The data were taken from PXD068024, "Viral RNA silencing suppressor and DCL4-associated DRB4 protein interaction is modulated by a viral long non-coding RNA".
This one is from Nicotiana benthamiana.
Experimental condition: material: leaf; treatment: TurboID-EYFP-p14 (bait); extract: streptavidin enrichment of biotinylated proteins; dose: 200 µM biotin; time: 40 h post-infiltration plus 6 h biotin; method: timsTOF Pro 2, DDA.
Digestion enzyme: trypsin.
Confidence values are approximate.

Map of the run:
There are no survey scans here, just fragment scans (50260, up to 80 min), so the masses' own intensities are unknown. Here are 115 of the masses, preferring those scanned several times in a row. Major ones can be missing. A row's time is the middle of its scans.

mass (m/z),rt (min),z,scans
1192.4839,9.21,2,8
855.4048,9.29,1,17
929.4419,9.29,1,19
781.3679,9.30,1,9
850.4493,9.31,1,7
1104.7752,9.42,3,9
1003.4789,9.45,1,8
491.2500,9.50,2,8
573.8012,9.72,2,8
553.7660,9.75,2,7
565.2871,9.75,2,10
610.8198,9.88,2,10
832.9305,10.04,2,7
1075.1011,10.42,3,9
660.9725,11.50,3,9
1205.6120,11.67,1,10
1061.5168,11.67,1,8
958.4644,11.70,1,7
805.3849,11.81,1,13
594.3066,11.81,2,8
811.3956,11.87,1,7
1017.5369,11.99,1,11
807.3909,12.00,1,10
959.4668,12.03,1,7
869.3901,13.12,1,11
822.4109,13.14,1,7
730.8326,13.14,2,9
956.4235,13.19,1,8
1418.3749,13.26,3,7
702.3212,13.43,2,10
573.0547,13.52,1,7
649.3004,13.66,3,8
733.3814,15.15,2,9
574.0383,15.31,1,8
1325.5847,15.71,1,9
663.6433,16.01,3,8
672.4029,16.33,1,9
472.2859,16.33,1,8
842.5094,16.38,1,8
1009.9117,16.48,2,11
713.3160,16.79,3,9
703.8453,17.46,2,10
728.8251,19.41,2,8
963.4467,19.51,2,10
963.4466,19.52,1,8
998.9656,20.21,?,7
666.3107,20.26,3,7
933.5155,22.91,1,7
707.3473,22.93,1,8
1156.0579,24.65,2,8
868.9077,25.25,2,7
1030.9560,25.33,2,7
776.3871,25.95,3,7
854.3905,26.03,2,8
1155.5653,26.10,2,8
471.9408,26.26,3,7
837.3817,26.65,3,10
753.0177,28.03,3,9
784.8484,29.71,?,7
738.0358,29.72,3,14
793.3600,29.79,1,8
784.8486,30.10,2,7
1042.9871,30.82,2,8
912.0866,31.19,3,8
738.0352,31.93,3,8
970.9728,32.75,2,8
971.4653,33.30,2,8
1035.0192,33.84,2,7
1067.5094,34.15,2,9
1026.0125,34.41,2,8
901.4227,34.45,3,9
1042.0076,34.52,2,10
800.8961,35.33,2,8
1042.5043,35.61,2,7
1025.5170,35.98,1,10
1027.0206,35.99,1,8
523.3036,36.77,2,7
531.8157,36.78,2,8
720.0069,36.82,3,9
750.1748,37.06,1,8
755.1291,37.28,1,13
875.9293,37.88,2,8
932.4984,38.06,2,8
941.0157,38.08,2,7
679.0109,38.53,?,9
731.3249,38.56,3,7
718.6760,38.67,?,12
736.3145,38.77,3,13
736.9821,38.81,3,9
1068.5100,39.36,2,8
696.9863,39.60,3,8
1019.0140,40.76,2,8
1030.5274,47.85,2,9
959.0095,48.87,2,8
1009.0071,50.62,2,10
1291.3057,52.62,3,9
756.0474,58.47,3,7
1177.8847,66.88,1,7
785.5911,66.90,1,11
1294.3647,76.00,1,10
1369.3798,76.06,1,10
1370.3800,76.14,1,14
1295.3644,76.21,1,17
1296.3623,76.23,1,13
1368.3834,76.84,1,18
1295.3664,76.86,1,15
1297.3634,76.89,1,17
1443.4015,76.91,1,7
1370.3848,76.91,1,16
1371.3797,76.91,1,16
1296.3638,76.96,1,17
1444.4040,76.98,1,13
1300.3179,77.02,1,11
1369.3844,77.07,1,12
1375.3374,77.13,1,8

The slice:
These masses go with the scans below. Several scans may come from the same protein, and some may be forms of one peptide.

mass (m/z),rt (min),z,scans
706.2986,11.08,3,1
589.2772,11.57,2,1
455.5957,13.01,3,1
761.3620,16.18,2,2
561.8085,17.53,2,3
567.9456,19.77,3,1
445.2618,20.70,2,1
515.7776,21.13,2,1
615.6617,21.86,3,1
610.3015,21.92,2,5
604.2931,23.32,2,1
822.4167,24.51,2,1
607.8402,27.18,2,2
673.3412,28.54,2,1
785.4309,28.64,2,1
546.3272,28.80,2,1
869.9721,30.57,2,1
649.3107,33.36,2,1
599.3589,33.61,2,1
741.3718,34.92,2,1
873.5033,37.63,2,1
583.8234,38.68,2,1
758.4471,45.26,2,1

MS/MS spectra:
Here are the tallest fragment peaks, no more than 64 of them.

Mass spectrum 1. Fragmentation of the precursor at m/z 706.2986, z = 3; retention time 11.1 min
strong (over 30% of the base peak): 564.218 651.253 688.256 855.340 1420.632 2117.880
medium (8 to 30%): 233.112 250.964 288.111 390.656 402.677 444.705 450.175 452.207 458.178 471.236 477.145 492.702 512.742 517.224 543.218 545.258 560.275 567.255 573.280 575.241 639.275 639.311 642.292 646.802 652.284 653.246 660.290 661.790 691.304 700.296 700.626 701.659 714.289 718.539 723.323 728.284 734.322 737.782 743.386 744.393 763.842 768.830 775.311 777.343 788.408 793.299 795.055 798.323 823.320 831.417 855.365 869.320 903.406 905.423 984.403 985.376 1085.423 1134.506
What each peak is:
450.175,y3 +DC[+57.0215]R
564.218,y5 +GG
651.253,y6 +S
798.323,y7 +F
855.340,y8 +G
984.403,y9 +E
492.702,y9++
1085.423,y10 +T
543.218,y10++
573.280,b5
743.386,b7 +AV
903.406,b8 +C[+57.0215]
452.207,b8++
567.255,b10++ +ET
660.290,b12++ +EG
777.343,b14++ +FS
390.656,y7-H2O++
728.284,y13-H2O++
768.830,b14-NH3++
700.296,p-H2O+++
700.626,p-NH3+++
Leading candidate: VKNC[+57.0215]AAVC[+57.0215]ETEGFSGGDC[+57.0215]R (prob. 0.99)
Protein: Defensin-like protein 2 (A0A172WC23, Nicotiana benthamiana)

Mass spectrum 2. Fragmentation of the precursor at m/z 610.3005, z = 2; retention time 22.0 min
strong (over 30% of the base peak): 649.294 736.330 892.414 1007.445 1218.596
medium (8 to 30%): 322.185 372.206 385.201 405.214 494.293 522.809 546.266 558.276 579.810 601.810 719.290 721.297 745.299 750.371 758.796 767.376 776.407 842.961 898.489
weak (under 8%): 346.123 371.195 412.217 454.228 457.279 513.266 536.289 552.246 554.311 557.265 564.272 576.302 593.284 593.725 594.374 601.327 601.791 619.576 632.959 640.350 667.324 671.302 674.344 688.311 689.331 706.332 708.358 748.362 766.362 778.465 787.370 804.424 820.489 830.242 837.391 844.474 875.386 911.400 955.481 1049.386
What each peak is:
322.185,y2 +FR
552.246,y4 +DD
649.294,y5 +P
736.330,y6 +S
892.414,y8 +GV
1007.445,y9 +D
385.201,b4
719.290,y6-NH3
875.386,y8-NH3
601.791,p-NH3++
Leading candidate: VIDGVSPDDFR (prob. 0.99)
Protein: Formamidopyrimidine-DNA glycosylase isoform X1 (LOC104211351, A0A1U7V8V1, Nicotiana sylvestris)

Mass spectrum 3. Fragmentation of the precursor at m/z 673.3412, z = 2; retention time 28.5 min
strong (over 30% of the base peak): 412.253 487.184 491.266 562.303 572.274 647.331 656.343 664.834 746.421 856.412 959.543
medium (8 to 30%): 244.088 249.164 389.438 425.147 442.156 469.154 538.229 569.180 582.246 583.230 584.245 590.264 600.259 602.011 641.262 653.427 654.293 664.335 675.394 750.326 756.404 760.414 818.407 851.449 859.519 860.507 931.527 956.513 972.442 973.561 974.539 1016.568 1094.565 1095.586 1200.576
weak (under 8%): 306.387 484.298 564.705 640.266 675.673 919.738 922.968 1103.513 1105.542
What each peak is:
491.266,y4
562.303,y5 +A
675.394,y6 +L
746.421,y7 +A
859.519,y8 +L
973.561,y9 +N
244.088,b2 +EN
487.184,b4 +EN
600.259,b5 +L
956.513,y9-NH3
582.246,b5-H2O
583.230,b5-NH3
572.274,a5
664.335,p-H2O++
664.834,p-NH3++
Leading candidate: ENENLALAWASK (prob. 0.99)
Protein: Uncharacterized protein At5g49945-like (LOC104233500, A0A1U7XE17, Nicotiana sylvestris)

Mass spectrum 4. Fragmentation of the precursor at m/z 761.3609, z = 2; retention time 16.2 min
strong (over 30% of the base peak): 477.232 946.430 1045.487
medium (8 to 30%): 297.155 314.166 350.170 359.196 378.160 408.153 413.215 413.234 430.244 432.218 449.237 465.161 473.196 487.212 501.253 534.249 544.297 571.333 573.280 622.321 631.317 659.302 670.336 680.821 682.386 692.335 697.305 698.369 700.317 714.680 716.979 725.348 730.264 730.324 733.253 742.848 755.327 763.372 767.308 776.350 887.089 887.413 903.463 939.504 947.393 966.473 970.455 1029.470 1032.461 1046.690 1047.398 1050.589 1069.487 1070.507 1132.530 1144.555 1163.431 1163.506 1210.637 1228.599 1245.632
What each peak is:
430.244,y4
659.302,y6 +DN
946.430,y9 +DAT
1045.487,y10 +V
1144.555,y11 +V
622.321,y12++ +V
378.160,b3 +YDV
477.232,b4 +V
1163.506,b11
413.215,y4-NH3
350.170,a3
449.237,a4
Leading candidate: YDVVVDATDNAPSR (prob. 0.99)
Protein: Adenylyltransferase and sulfurtransferase MOCS3 (LOC104239958, A0A1U7XLW4, Nicotiana sylvestris)

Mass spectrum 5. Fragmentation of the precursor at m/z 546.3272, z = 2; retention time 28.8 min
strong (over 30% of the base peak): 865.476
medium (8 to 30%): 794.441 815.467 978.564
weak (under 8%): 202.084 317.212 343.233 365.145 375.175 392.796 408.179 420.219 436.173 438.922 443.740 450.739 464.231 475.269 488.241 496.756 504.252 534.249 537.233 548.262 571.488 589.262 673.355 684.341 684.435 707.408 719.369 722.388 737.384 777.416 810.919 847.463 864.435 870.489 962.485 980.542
What each peak is:
707.408,y6
794.441,y7 +S
865.476,y8 +A
978.564,y9 +L
777.416,y7-NH3
847.463,y8-H2O
202.084,int(SN)
365.145,int(SNY)
Leading candidate: LLASNYLGIK (prob. 0.50) or ILASNYLGLK (prob. 0.50)
The I/L forms fit the peaks equally well.
Protein: Probable mitochondrial chaperone bcs1 (LOC104244349, A0A1U7Y808, Nicotiana sylvestris)

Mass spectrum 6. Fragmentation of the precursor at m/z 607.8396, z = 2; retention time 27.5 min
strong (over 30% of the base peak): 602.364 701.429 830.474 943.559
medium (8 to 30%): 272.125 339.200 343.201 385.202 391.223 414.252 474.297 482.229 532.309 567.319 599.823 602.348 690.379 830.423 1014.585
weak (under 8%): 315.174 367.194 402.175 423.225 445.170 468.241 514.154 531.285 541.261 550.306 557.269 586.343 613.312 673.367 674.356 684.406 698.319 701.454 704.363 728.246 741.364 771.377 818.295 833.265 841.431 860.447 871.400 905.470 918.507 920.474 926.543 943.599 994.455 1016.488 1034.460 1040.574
What each peak is:
474.297,y4
602.364,y5 +Q
701.429,y6 +V
830.474,y7 +E
943.559,y8 +L
1014.585,y9 +A
272.125,b3 +EAA
385.202,b4 +L
613.312,b6 +EV
741.364,b7 +Q
1040.574,b10 +SLV
684.406,y6-NH3
926.543,y8-NH3
367.194,b4-H2O
Leading candidate: EAALEVQSLVR (prob. 0.99)
Protein: Vacuolar fusion protein CCZ1 homolog isoform X1 (LOC104221107, A0A1U7VVH9, Nicotiana sylvestris)

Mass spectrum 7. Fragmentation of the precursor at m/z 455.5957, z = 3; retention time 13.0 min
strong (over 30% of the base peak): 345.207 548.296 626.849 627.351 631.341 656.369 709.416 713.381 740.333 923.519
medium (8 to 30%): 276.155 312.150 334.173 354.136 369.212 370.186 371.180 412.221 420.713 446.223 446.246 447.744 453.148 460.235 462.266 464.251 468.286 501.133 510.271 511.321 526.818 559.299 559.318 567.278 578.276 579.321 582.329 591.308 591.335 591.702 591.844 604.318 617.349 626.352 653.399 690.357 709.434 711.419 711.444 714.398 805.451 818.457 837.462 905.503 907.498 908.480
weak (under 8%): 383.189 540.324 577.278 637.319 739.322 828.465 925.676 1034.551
What each peak is:
345.207,y3 +PTK
460.235,y4 +D
559.318,y5 +V
656.369,y6 +P
713.381,y7 +G
923.519,y9 +PI
462.266,y9++
626.352,y12++ +AEK
709.416,b7
905.503,y9-H2O
582.329,y11-NH3++
617.349,y12-H2O++
Leading candidate: LAEKPIGPVDPTK (prob. 0.99)
Protein: Serine/arginine repetitive matrix protein 2 (LOC104225048, A0A1U7W500, Nicotiana sylvestris)

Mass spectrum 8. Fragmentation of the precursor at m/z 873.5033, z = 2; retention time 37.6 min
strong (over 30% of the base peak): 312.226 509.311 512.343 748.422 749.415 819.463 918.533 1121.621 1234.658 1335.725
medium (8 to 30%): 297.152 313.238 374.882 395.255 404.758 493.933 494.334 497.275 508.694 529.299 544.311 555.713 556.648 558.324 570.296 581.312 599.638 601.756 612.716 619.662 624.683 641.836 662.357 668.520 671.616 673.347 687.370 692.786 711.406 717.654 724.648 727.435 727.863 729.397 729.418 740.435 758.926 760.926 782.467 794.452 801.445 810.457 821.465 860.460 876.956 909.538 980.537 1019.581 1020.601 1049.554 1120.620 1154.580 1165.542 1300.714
What each peak is:
748.422,y6
819.463,y7 +A
918.533,y8 +V
1019.581,y9 +T
1120.620,y10 +T
1234.658,y11 +N
1335.725,y12 +T
312.226,b3 +VLV
512.343,b5 +VT
727.435,b7 +NT
801.445,y7-H2O
758.926,y14-NH3++
494.334,b5-H2O
810.457,b8-H2O
909.538,b9-H2O
Leading candidate: VLVVTNTTVAPLYLDK (prob. 0.99)
Protein: 3-dehydroquinate synthase, chloroplastic (LOC104236824, A0A1U7XHK7, Nicotiana sylvestris)

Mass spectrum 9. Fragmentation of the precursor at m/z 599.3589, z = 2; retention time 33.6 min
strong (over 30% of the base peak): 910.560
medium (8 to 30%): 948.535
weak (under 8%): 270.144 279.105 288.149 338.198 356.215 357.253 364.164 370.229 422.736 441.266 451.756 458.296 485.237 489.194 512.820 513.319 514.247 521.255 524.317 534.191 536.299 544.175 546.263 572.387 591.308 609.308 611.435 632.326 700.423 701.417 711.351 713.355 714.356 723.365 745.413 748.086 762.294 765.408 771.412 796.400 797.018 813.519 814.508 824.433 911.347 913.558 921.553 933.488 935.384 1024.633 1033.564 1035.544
What each peak is:
357.253,y3 +PIK
458.296,y4 +T
700.423,y6 +EI
910.560,y8 +PL
441.266,y4-NH3
270.144,b3-H2O
356.215,int(LEI)
Leading candidate: SSIPLEITPIK (prob. 0.99)
Protein: Uncharacterized protein LOC104244070 (LOC104244070, A0A1U7Y6V9, Nicotiana sylvestris)

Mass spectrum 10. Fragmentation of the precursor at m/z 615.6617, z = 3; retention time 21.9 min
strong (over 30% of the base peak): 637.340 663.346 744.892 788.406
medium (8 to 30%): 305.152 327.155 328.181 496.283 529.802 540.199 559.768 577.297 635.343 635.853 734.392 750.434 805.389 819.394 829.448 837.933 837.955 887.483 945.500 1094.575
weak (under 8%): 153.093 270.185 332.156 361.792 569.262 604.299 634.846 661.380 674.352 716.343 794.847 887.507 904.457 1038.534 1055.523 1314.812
What each peak is:
637.340,y5
750.434,y6 +I
887.483,y7 +H
634.846,y11++
663.346,y12++ +G
744.892,y13++ +Y
837.933,y15++ +VS
270.185,b3 +AVV
577.297,b6 +SYG
674.352,b7 +P
788.406,b8 +N
Leading candidate: AVVSYGPNIGHIPHDIR (prob. 0.99)
Protein: Alkaline/neutral invertase (LOC107819247, A0A1S4CHY8, Nicotiana tabacum)

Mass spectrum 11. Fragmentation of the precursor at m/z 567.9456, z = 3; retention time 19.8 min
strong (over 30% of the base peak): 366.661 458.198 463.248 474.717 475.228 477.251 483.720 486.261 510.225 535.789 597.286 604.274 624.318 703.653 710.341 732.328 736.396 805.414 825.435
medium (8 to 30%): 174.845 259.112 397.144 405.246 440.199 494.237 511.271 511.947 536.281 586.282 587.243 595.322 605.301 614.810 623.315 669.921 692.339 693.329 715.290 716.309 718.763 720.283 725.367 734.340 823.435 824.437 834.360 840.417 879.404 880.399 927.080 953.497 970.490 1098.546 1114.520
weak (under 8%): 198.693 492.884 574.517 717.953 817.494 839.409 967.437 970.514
What each peak is:
475.228,y4
604.274,y5 +E
732.328,y6 +Q
366.661,y6++
879.404,y7 +F
440.199,y7++
483.720,y8++ +S
510.225,b5
623.315,b6 +I
736.396,b7 +I
823.435,b8 +S
970.490,b9 +F
1098.546,b10 +Q
458.198,y4-NH3
587.243,y5-NH3
715.290,y6-NH3
474.717,y8-H2O++
605.301,b6-H2O
805.414,b8-H2O
595.322,a6
397.144,int(SHGD)
Leading candidate: LSHGDIISFQENDAR (prob. 0.99)
Protein: Alkaline/neutral invertase (LOC107819247, A0A1S4CHY8, Nicotiana tabacum)

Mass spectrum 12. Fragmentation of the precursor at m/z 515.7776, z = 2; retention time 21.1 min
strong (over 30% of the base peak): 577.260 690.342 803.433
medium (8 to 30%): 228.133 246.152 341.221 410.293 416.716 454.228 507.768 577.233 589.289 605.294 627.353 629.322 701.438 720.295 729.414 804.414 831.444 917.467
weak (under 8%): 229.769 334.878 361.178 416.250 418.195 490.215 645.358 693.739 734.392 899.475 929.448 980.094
What each peak is:
246.152,y2 +AR
361.178,y3 +D
577.260,y5 +SQ[+0.9840]
690.342,y6 +L
803.433,y7 +L
917.467,y8 +N
228.133,b2 +LN
341.221,b3 +L
899.475,y8-H2O
Leading candidate: LNLLSQ[+0.9840]DAR (prob. 0.95)
Protein: Adenylyltransferase and sulfurtransferase MOCS3 (LOC104239958, A0A1U7XLW4, Nicotiana sylvestris)

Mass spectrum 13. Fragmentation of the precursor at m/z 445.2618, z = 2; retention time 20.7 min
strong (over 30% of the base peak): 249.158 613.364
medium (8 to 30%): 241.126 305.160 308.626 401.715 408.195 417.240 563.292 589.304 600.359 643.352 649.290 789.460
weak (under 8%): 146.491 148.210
What each peak is:
417.240,y3 +IER
613.364,y5 +PV
249.158,a2
Leading candidate: YIPVIER (prob. 0.30)
Protein: phosphoribosylformylglycinamidine synthase (LOC104236313, A0A1U7XCC3, Nicotiana sylvestris), if the peptide is right

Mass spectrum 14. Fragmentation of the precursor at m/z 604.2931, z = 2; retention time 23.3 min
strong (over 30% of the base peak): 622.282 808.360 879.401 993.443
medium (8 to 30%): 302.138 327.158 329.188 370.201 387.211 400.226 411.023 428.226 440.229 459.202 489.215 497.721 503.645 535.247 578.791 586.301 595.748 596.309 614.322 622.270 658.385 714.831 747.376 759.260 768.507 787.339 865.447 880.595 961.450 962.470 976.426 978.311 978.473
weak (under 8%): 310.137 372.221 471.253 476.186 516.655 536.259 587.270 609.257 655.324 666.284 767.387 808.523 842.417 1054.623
What each peak is:
535.247,y5
622.282,y6 +S
808.360,y7 +W
879.401,y8 +A
993.443,y9 +N
329.188,b3 +TLN
400.226,b4 +A
586.301,b5 +W
976.426,y9-NH3
655.324,b6-H2O
787.339,b7-NH3
372.221,a4
Leading candidate: TLNAWSMADAK (prob. 0.99)
Protein: Beta-fructofuranosidase, insoluble isoenzyme 1-like (LOC104249284, A0A1U7YXU6, Nicotiana sylvestris)

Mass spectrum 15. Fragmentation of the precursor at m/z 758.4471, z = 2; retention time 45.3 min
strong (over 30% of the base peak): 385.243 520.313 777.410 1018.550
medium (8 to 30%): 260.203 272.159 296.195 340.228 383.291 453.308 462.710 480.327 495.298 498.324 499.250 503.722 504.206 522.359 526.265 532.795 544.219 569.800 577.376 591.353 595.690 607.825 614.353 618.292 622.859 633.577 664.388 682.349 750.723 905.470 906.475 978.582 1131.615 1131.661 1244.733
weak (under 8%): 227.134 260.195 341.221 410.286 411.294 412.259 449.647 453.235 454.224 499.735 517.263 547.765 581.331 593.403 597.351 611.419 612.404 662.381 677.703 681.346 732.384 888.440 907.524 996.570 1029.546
What each peak is:
260.195,y2 +LK
520.313,y4 +PY
591.353,y5 +A
662.381,y6 +A
777.410,y7 +D
905.470,y8 +Q
453.235,y8++
1018.550,y9 +L
1131.661,y10 +L
1244.733,y11 +L
622.859,y11++
272.159,b3 +ASI
385.243,b4 +L
498.324,b5 +L
611.419,b6 +L
996.570,b10
888.440,y8-NH3
614.353,y11-NH3++
480.327,b5-H2O
593.403,b6-H2O
907.524,b9-H2O
Leading candidate: ASILLLQDAAPYLK (prob. 0.99)
Protein: Tropinone reductase-like 3 (LOC107788737, A0A1S3ZNT6, Nicotiana tabacum)

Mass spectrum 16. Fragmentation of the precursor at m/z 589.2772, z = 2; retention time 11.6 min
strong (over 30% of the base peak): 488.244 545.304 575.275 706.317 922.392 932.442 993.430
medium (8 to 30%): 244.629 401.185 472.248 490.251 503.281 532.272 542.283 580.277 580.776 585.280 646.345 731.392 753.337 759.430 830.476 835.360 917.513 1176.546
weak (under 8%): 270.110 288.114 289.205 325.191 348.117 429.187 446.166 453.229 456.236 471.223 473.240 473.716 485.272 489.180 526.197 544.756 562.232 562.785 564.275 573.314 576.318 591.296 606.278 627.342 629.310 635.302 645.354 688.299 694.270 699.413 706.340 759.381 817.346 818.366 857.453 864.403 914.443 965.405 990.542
What each peak is:
488.244,y4
575.275,y5 +S
706.317,y6 +M
835.360,y7 +E
922.392,y8 +S
993.430,y9 +A
471.223,y4-NH3
817.346,y7-H2O
544.756,y10-H2O++
580.277,p-H2O++
Leading candidate: ALASEMSPDTR (prob. 0.99)
Protein: Tropinone reductase-like 3 (LOC107788737, A0A1S3ZNT6, Nicotiana tabacum)

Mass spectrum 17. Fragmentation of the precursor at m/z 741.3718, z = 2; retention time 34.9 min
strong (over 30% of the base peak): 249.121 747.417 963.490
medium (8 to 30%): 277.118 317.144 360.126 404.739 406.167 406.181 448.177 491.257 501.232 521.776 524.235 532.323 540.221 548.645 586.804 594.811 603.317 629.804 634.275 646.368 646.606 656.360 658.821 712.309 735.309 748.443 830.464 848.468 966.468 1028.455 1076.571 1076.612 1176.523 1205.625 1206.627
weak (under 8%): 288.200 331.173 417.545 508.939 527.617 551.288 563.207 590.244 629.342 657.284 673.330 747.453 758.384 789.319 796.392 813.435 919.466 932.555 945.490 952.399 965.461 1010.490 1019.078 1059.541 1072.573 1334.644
What each peak is:
288.200,y2 +LR
532.323,y4 +ML
646.368,y5 +N
747.417,y6 +T
848.468,y7 +T
963.490,y8 +D
1076.571,y9 +L
1205.625,y10 +E
603.317,y10++
1334.644,y11 +E
277.118,b2 +FE
406.167,b3 +E
634.275,b5 +LD
735.309,b6 +T
629.342,y5-NH3
830.464,y7-H2O
945.490,y8-H2O
1059.541,y9-NH3
594.811,y10-NH3++
658.821,y11-H2O++
501.232,b4-H2O
1176.523,b10-H2O
249.121,a2
317.144,int(TTN)
1206.627,y10 isotope
Leading candidate: FEELDTTNMLLR (prob. 0.99)
Protein: ATP-dependent Clp protease proteolytic subunit (LOC104223725, A0A1U7W4H7, Nicotiana sylvestris)

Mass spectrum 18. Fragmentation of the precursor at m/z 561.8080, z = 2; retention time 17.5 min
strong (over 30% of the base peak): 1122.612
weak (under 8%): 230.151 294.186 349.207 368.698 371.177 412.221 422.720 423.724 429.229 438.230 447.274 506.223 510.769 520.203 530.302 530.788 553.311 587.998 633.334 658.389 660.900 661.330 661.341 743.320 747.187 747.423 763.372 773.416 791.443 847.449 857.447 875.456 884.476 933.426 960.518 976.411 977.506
What each peak is:
349.207,y3 +TTK
661.330,b5
875.456,b7 +IT
438.230,b7++
230.151,y2-H2O
857.447,b7-H2O
429.229,b7-H2O++
633.334,a5
1122.612,p
Leading candidate: REDLFITTK (prob. 0.45)
Protein: NADP-dependent D-sorbitol-6-phosphate dehydrogenase-like (LOC104249826, A0A1U7YRP3, Nicotiana sylvestris), if the peptide is right

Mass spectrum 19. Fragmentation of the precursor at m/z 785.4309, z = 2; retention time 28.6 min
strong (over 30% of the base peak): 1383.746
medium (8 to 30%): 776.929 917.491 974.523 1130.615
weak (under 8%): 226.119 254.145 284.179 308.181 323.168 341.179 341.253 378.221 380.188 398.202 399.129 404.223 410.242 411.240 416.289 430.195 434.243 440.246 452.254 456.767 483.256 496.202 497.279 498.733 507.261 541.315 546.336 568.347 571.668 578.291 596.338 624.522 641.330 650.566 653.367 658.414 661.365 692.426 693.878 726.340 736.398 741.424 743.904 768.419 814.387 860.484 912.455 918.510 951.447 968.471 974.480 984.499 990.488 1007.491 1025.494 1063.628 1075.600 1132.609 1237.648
What each peak is:
416.289,y4
658.414,y6 +LE
860.484,y8 +SD
917.491,y9 +G
974.523,y10 +G
1130.615,y12 +GV
1383.746,y15 +PGV
341.179,b4
440.246,b5 +V
497.279,b6 +G
596.338,b7 +V
653.367,b8 +G
912.455,b11 +GSD
323.168,b4-H2O
568.347,a7
776.929,p-NH3++
410.242,int(PGVGV)
Leading candidate: VSPGVGVGGSDLEGIVK (prob. 0.99)
Protein: Serine/arginine repetitive matrix protein 2 (LOC104225048, A0A1U7W500, Nicotiana sylvestris)

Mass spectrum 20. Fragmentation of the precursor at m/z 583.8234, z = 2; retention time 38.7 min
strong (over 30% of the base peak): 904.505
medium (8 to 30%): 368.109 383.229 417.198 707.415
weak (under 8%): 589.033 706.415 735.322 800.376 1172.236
What each peak is:
706.415,y6
904.505,y8 +PT
383.229,int(PTLA)
Leading candidate: VYPTLAIFDK (prob. 0.60)
Protein: Beta-fructofuranosidase, insoluble isoenzyme 1-like (LOC104249284, A0A1U7YXU6, Nicotiana sylvestris), if the peptide is right

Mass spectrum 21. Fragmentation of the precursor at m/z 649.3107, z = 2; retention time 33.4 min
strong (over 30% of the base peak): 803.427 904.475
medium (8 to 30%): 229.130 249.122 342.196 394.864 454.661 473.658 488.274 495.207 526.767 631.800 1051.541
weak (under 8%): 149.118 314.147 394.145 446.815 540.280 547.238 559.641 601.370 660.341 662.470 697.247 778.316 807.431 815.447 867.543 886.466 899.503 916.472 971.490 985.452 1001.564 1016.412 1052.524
What each peak is:
488.274,y4
601.370,y5 +L
803.427,y7 +SD
904.475,y8 +T
1051.541,y9 +F
394.145,b3 +DMF
697.247,b6 +TSD
229.130,y2-NH3
886.466,y8-H2O
249.122,int(FT)
Leading candidate: DMFTSDLEIAR (prob. 0.99)
Protein: Ribosome biogenesis protein BMS1 homolog (LOC104213098, A0A1U7V357, Nicotiana sylvestris)

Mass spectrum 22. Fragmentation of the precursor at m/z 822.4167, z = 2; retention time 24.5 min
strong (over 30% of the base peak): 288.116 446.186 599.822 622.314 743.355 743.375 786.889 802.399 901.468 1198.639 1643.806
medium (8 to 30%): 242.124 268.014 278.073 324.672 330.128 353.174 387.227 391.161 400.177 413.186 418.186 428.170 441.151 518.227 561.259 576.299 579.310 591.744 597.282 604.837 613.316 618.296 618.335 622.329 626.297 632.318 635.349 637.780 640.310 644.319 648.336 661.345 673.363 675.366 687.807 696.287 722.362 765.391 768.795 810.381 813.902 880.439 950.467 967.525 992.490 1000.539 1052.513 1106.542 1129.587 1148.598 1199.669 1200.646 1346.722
What each peak is:
673.363,y6
802.399,y7 +E
901.468,y8 +V
1000.539,y9 +V
1198.639,y11 +PT
599.822,y11++
635.349,y12++ +A
743.375,y14++ +SE
786.889,y15++ +S
446.186,b5
743.355,b8 +PTV
428.170,b5-H2O
1052.513,b11-H2O
813.902,p-NH3++
1643.806,p
288.116,int(SEA)
Leading candidate: ASSEAPTVVEVDLGNR (prob. 0.99)
Protein: 3-dehydroquinate synthase, chloroplastic (LOC104236824, A0A1U7XHK7, Nicotiana sylvestris)

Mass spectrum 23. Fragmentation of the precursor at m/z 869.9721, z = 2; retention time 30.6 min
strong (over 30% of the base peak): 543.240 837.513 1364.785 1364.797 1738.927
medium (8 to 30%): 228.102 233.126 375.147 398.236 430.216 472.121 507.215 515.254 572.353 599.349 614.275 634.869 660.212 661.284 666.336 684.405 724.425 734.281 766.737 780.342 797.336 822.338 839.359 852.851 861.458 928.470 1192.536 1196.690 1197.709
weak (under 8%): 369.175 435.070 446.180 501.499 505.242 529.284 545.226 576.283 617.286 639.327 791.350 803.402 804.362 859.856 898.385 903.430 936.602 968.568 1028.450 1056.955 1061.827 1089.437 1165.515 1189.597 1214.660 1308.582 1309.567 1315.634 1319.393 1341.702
What each peak is:
398.236,y4
724.425,y7 +VVQ
837.513,y8 +I
936.602,y9 +V
1196.690,y11 +PY
1364.797,y13 +PA
375.147,b4
543.240,b6 +PA
1341.702,b13
228.102,b3-H2O
861.458,p-NH3++
1738.927,p
Leading candidate: STGEPAPYVIVVQGPPK (prob. 0.90)
Protein: Ribosome biogenesis protein BMS1 homolog (LOC104213098, A0A1U7V357, Nicotiana sylvestris)

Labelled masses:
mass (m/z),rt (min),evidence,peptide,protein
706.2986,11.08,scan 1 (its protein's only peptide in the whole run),VKNC[+57.0215]AAVC[+57.0215]ETEGFSGGDC[+57.0215]R,Defensin-like protein 2 (A0A172WC23) (rests on one peptide)
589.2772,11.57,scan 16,ALASEMSPDTR,Tropinone reductase-like 3 (A0A1S3ZNT6)
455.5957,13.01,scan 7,LAEKPIGPVDPTK,Serine/arginine repetitive matrix protein 2 (A0A1U7W500)
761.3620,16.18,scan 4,YDVVVDATDNAPSR,Adenylyltransferase and sulfurtransferase MOCS3 (A0A1U7XLW4)
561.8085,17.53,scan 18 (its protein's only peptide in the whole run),REDLFITTK (only a guess),"NADP-dependent D-sorbitol-6-phosphate dehydrogenase-like (A0A1U7YRP3), if the peptide is right (rests on one peptide)"
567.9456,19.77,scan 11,LSHGDIISFQENDAR,Alkaline/neutral invertase (A0A1S4CHY8)
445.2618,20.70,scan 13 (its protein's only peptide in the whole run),YIPVIER (only a guess),"phosphoribosylformylglycinamidine synthase (A0A1U7XCC3), if the peptide is right (rests on one peptide)"
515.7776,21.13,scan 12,LNLLSQ[+0.9840]DAR,Adenylyltransferase and sulfurtransferase MOCS3 (A0A1U7XLW4)
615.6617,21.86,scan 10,AVVSYGPNIGHIPHDIR,Alkaline/neutral invertase (A0A1S4CHY8)
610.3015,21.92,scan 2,VIDGVSPDDFR,Formamidopyrimidine-DNA glycosylase isoform X1 (A0A1U7V8V1)
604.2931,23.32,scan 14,TLNAWSMADAK,"Beta-fructofuranosidase, insoluble isoenzyme 1-like (A0A1U7YXU6)"
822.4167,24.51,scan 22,ASSEAPTVVEVDLGNR,"3-dehydroquinate synthase, chloroplastic (A0A1U7XHK7)"
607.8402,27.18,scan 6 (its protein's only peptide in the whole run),EAALEVQSLVR,Vacuolar fusion protein CCZ1 homolog isoform X1 (A0A1U7VVH9) (rests on one peptide)
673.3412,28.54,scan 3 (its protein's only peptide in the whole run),ENENLALAWASK,Uncharacterized protein At5g49945-like (A0A1U7XE17) (rests on one peptide)
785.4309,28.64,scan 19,VSPGVGVGGSDLEGIVK,Serine/arginine repetitive matrix protein 2 (A0A1U7W500)
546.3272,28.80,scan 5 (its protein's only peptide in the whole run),LLASNYLGIK (I or L uncertain),Probable mitochondrial chaperone bcs1 (A0A1U7Y808) (rests on one peptide)
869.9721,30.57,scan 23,STGEPAPYVIVVQGPPK,Ribosome biogenesis protein BMS1 homolog (A0A1U7V357)
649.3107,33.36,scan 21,DMFTSDLEIAR,Ribosome biogenesis protein BMS1 homolog (A0A1U7V357)
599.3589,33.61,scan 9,SSIPLEITPIK,Uncharacterized protein LOC104244070 (A0A1U7Y6V9)
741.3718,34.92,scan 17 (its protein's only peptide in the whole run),FEELDTTNMLLR,ATP-dependent Clp protease proteolytic subunit (A0A1U7W4H7) (rests on one peptide)
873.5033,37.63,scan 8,VLVVTNTTVAPLYLDK,"3-dehydroquinate synthase, chloroplastic (A0A1U7XHK7)"
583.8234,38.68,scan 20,VYPTLAIFDK (uncertain),"Beta-fructofuranosidase, insoluble isoenzyme 1-like (A0A1U7YXU6), if the peptide is right"
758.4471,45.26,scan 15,ASILLLQDAAPYLK,Tropinone reductase-like 3 (A0A1S3ZNT6)

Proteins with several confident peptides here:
- Scans 4 and 12: 2 peptides of Adenylyltransferase and sulfurtransferase MOCS3 (LOC104239958, A0A1U7XLW4, Nicotiana sylvestris). These scans cover residues 188-201 and 346-354 of its 471 residues.
- Scans 7 and 19: 2 peptides of Serine/arginine repetitive matrix protein 2 (LOC104225048, A0A1U7W500, Nicotiana sylvestris). These scans cover residues 80-92 and 134-150 of its 977 residues.
- Scans 8 and 22: 2 peptides of 3-dehydroquinate synthase, chloroplastic (LOC104236824, A0A1U7XHK7, Nicotiana sylvestris). These scans cover residues 73-88 and 114-129 of its 442 residues.
- Scans 10 and 11: 2 peptides of Alkaline/neutral invertase (LOC107819247, A0A1S4CHY8, Nicotiana tabacum). These scans cover residues 382-396 and 561-577 of its 595 residues.
- Scans 15 and 16: 2 peptides of Tropinone reductase-like 3 (LOC107788737, A0A1S3ZNT6, Nicotiana tabacum). These scans cover residues 122-135 and 171-181 of its 253 residues.
- Scans 21 and 23: 2 peptides of Ribosome biogenesis protein BMS1 homolog (LOC104213098, A0A1U7V357, Nicotiana sylvestris). These scans cover residues 78-94 and 986-996 of its 1223 residues.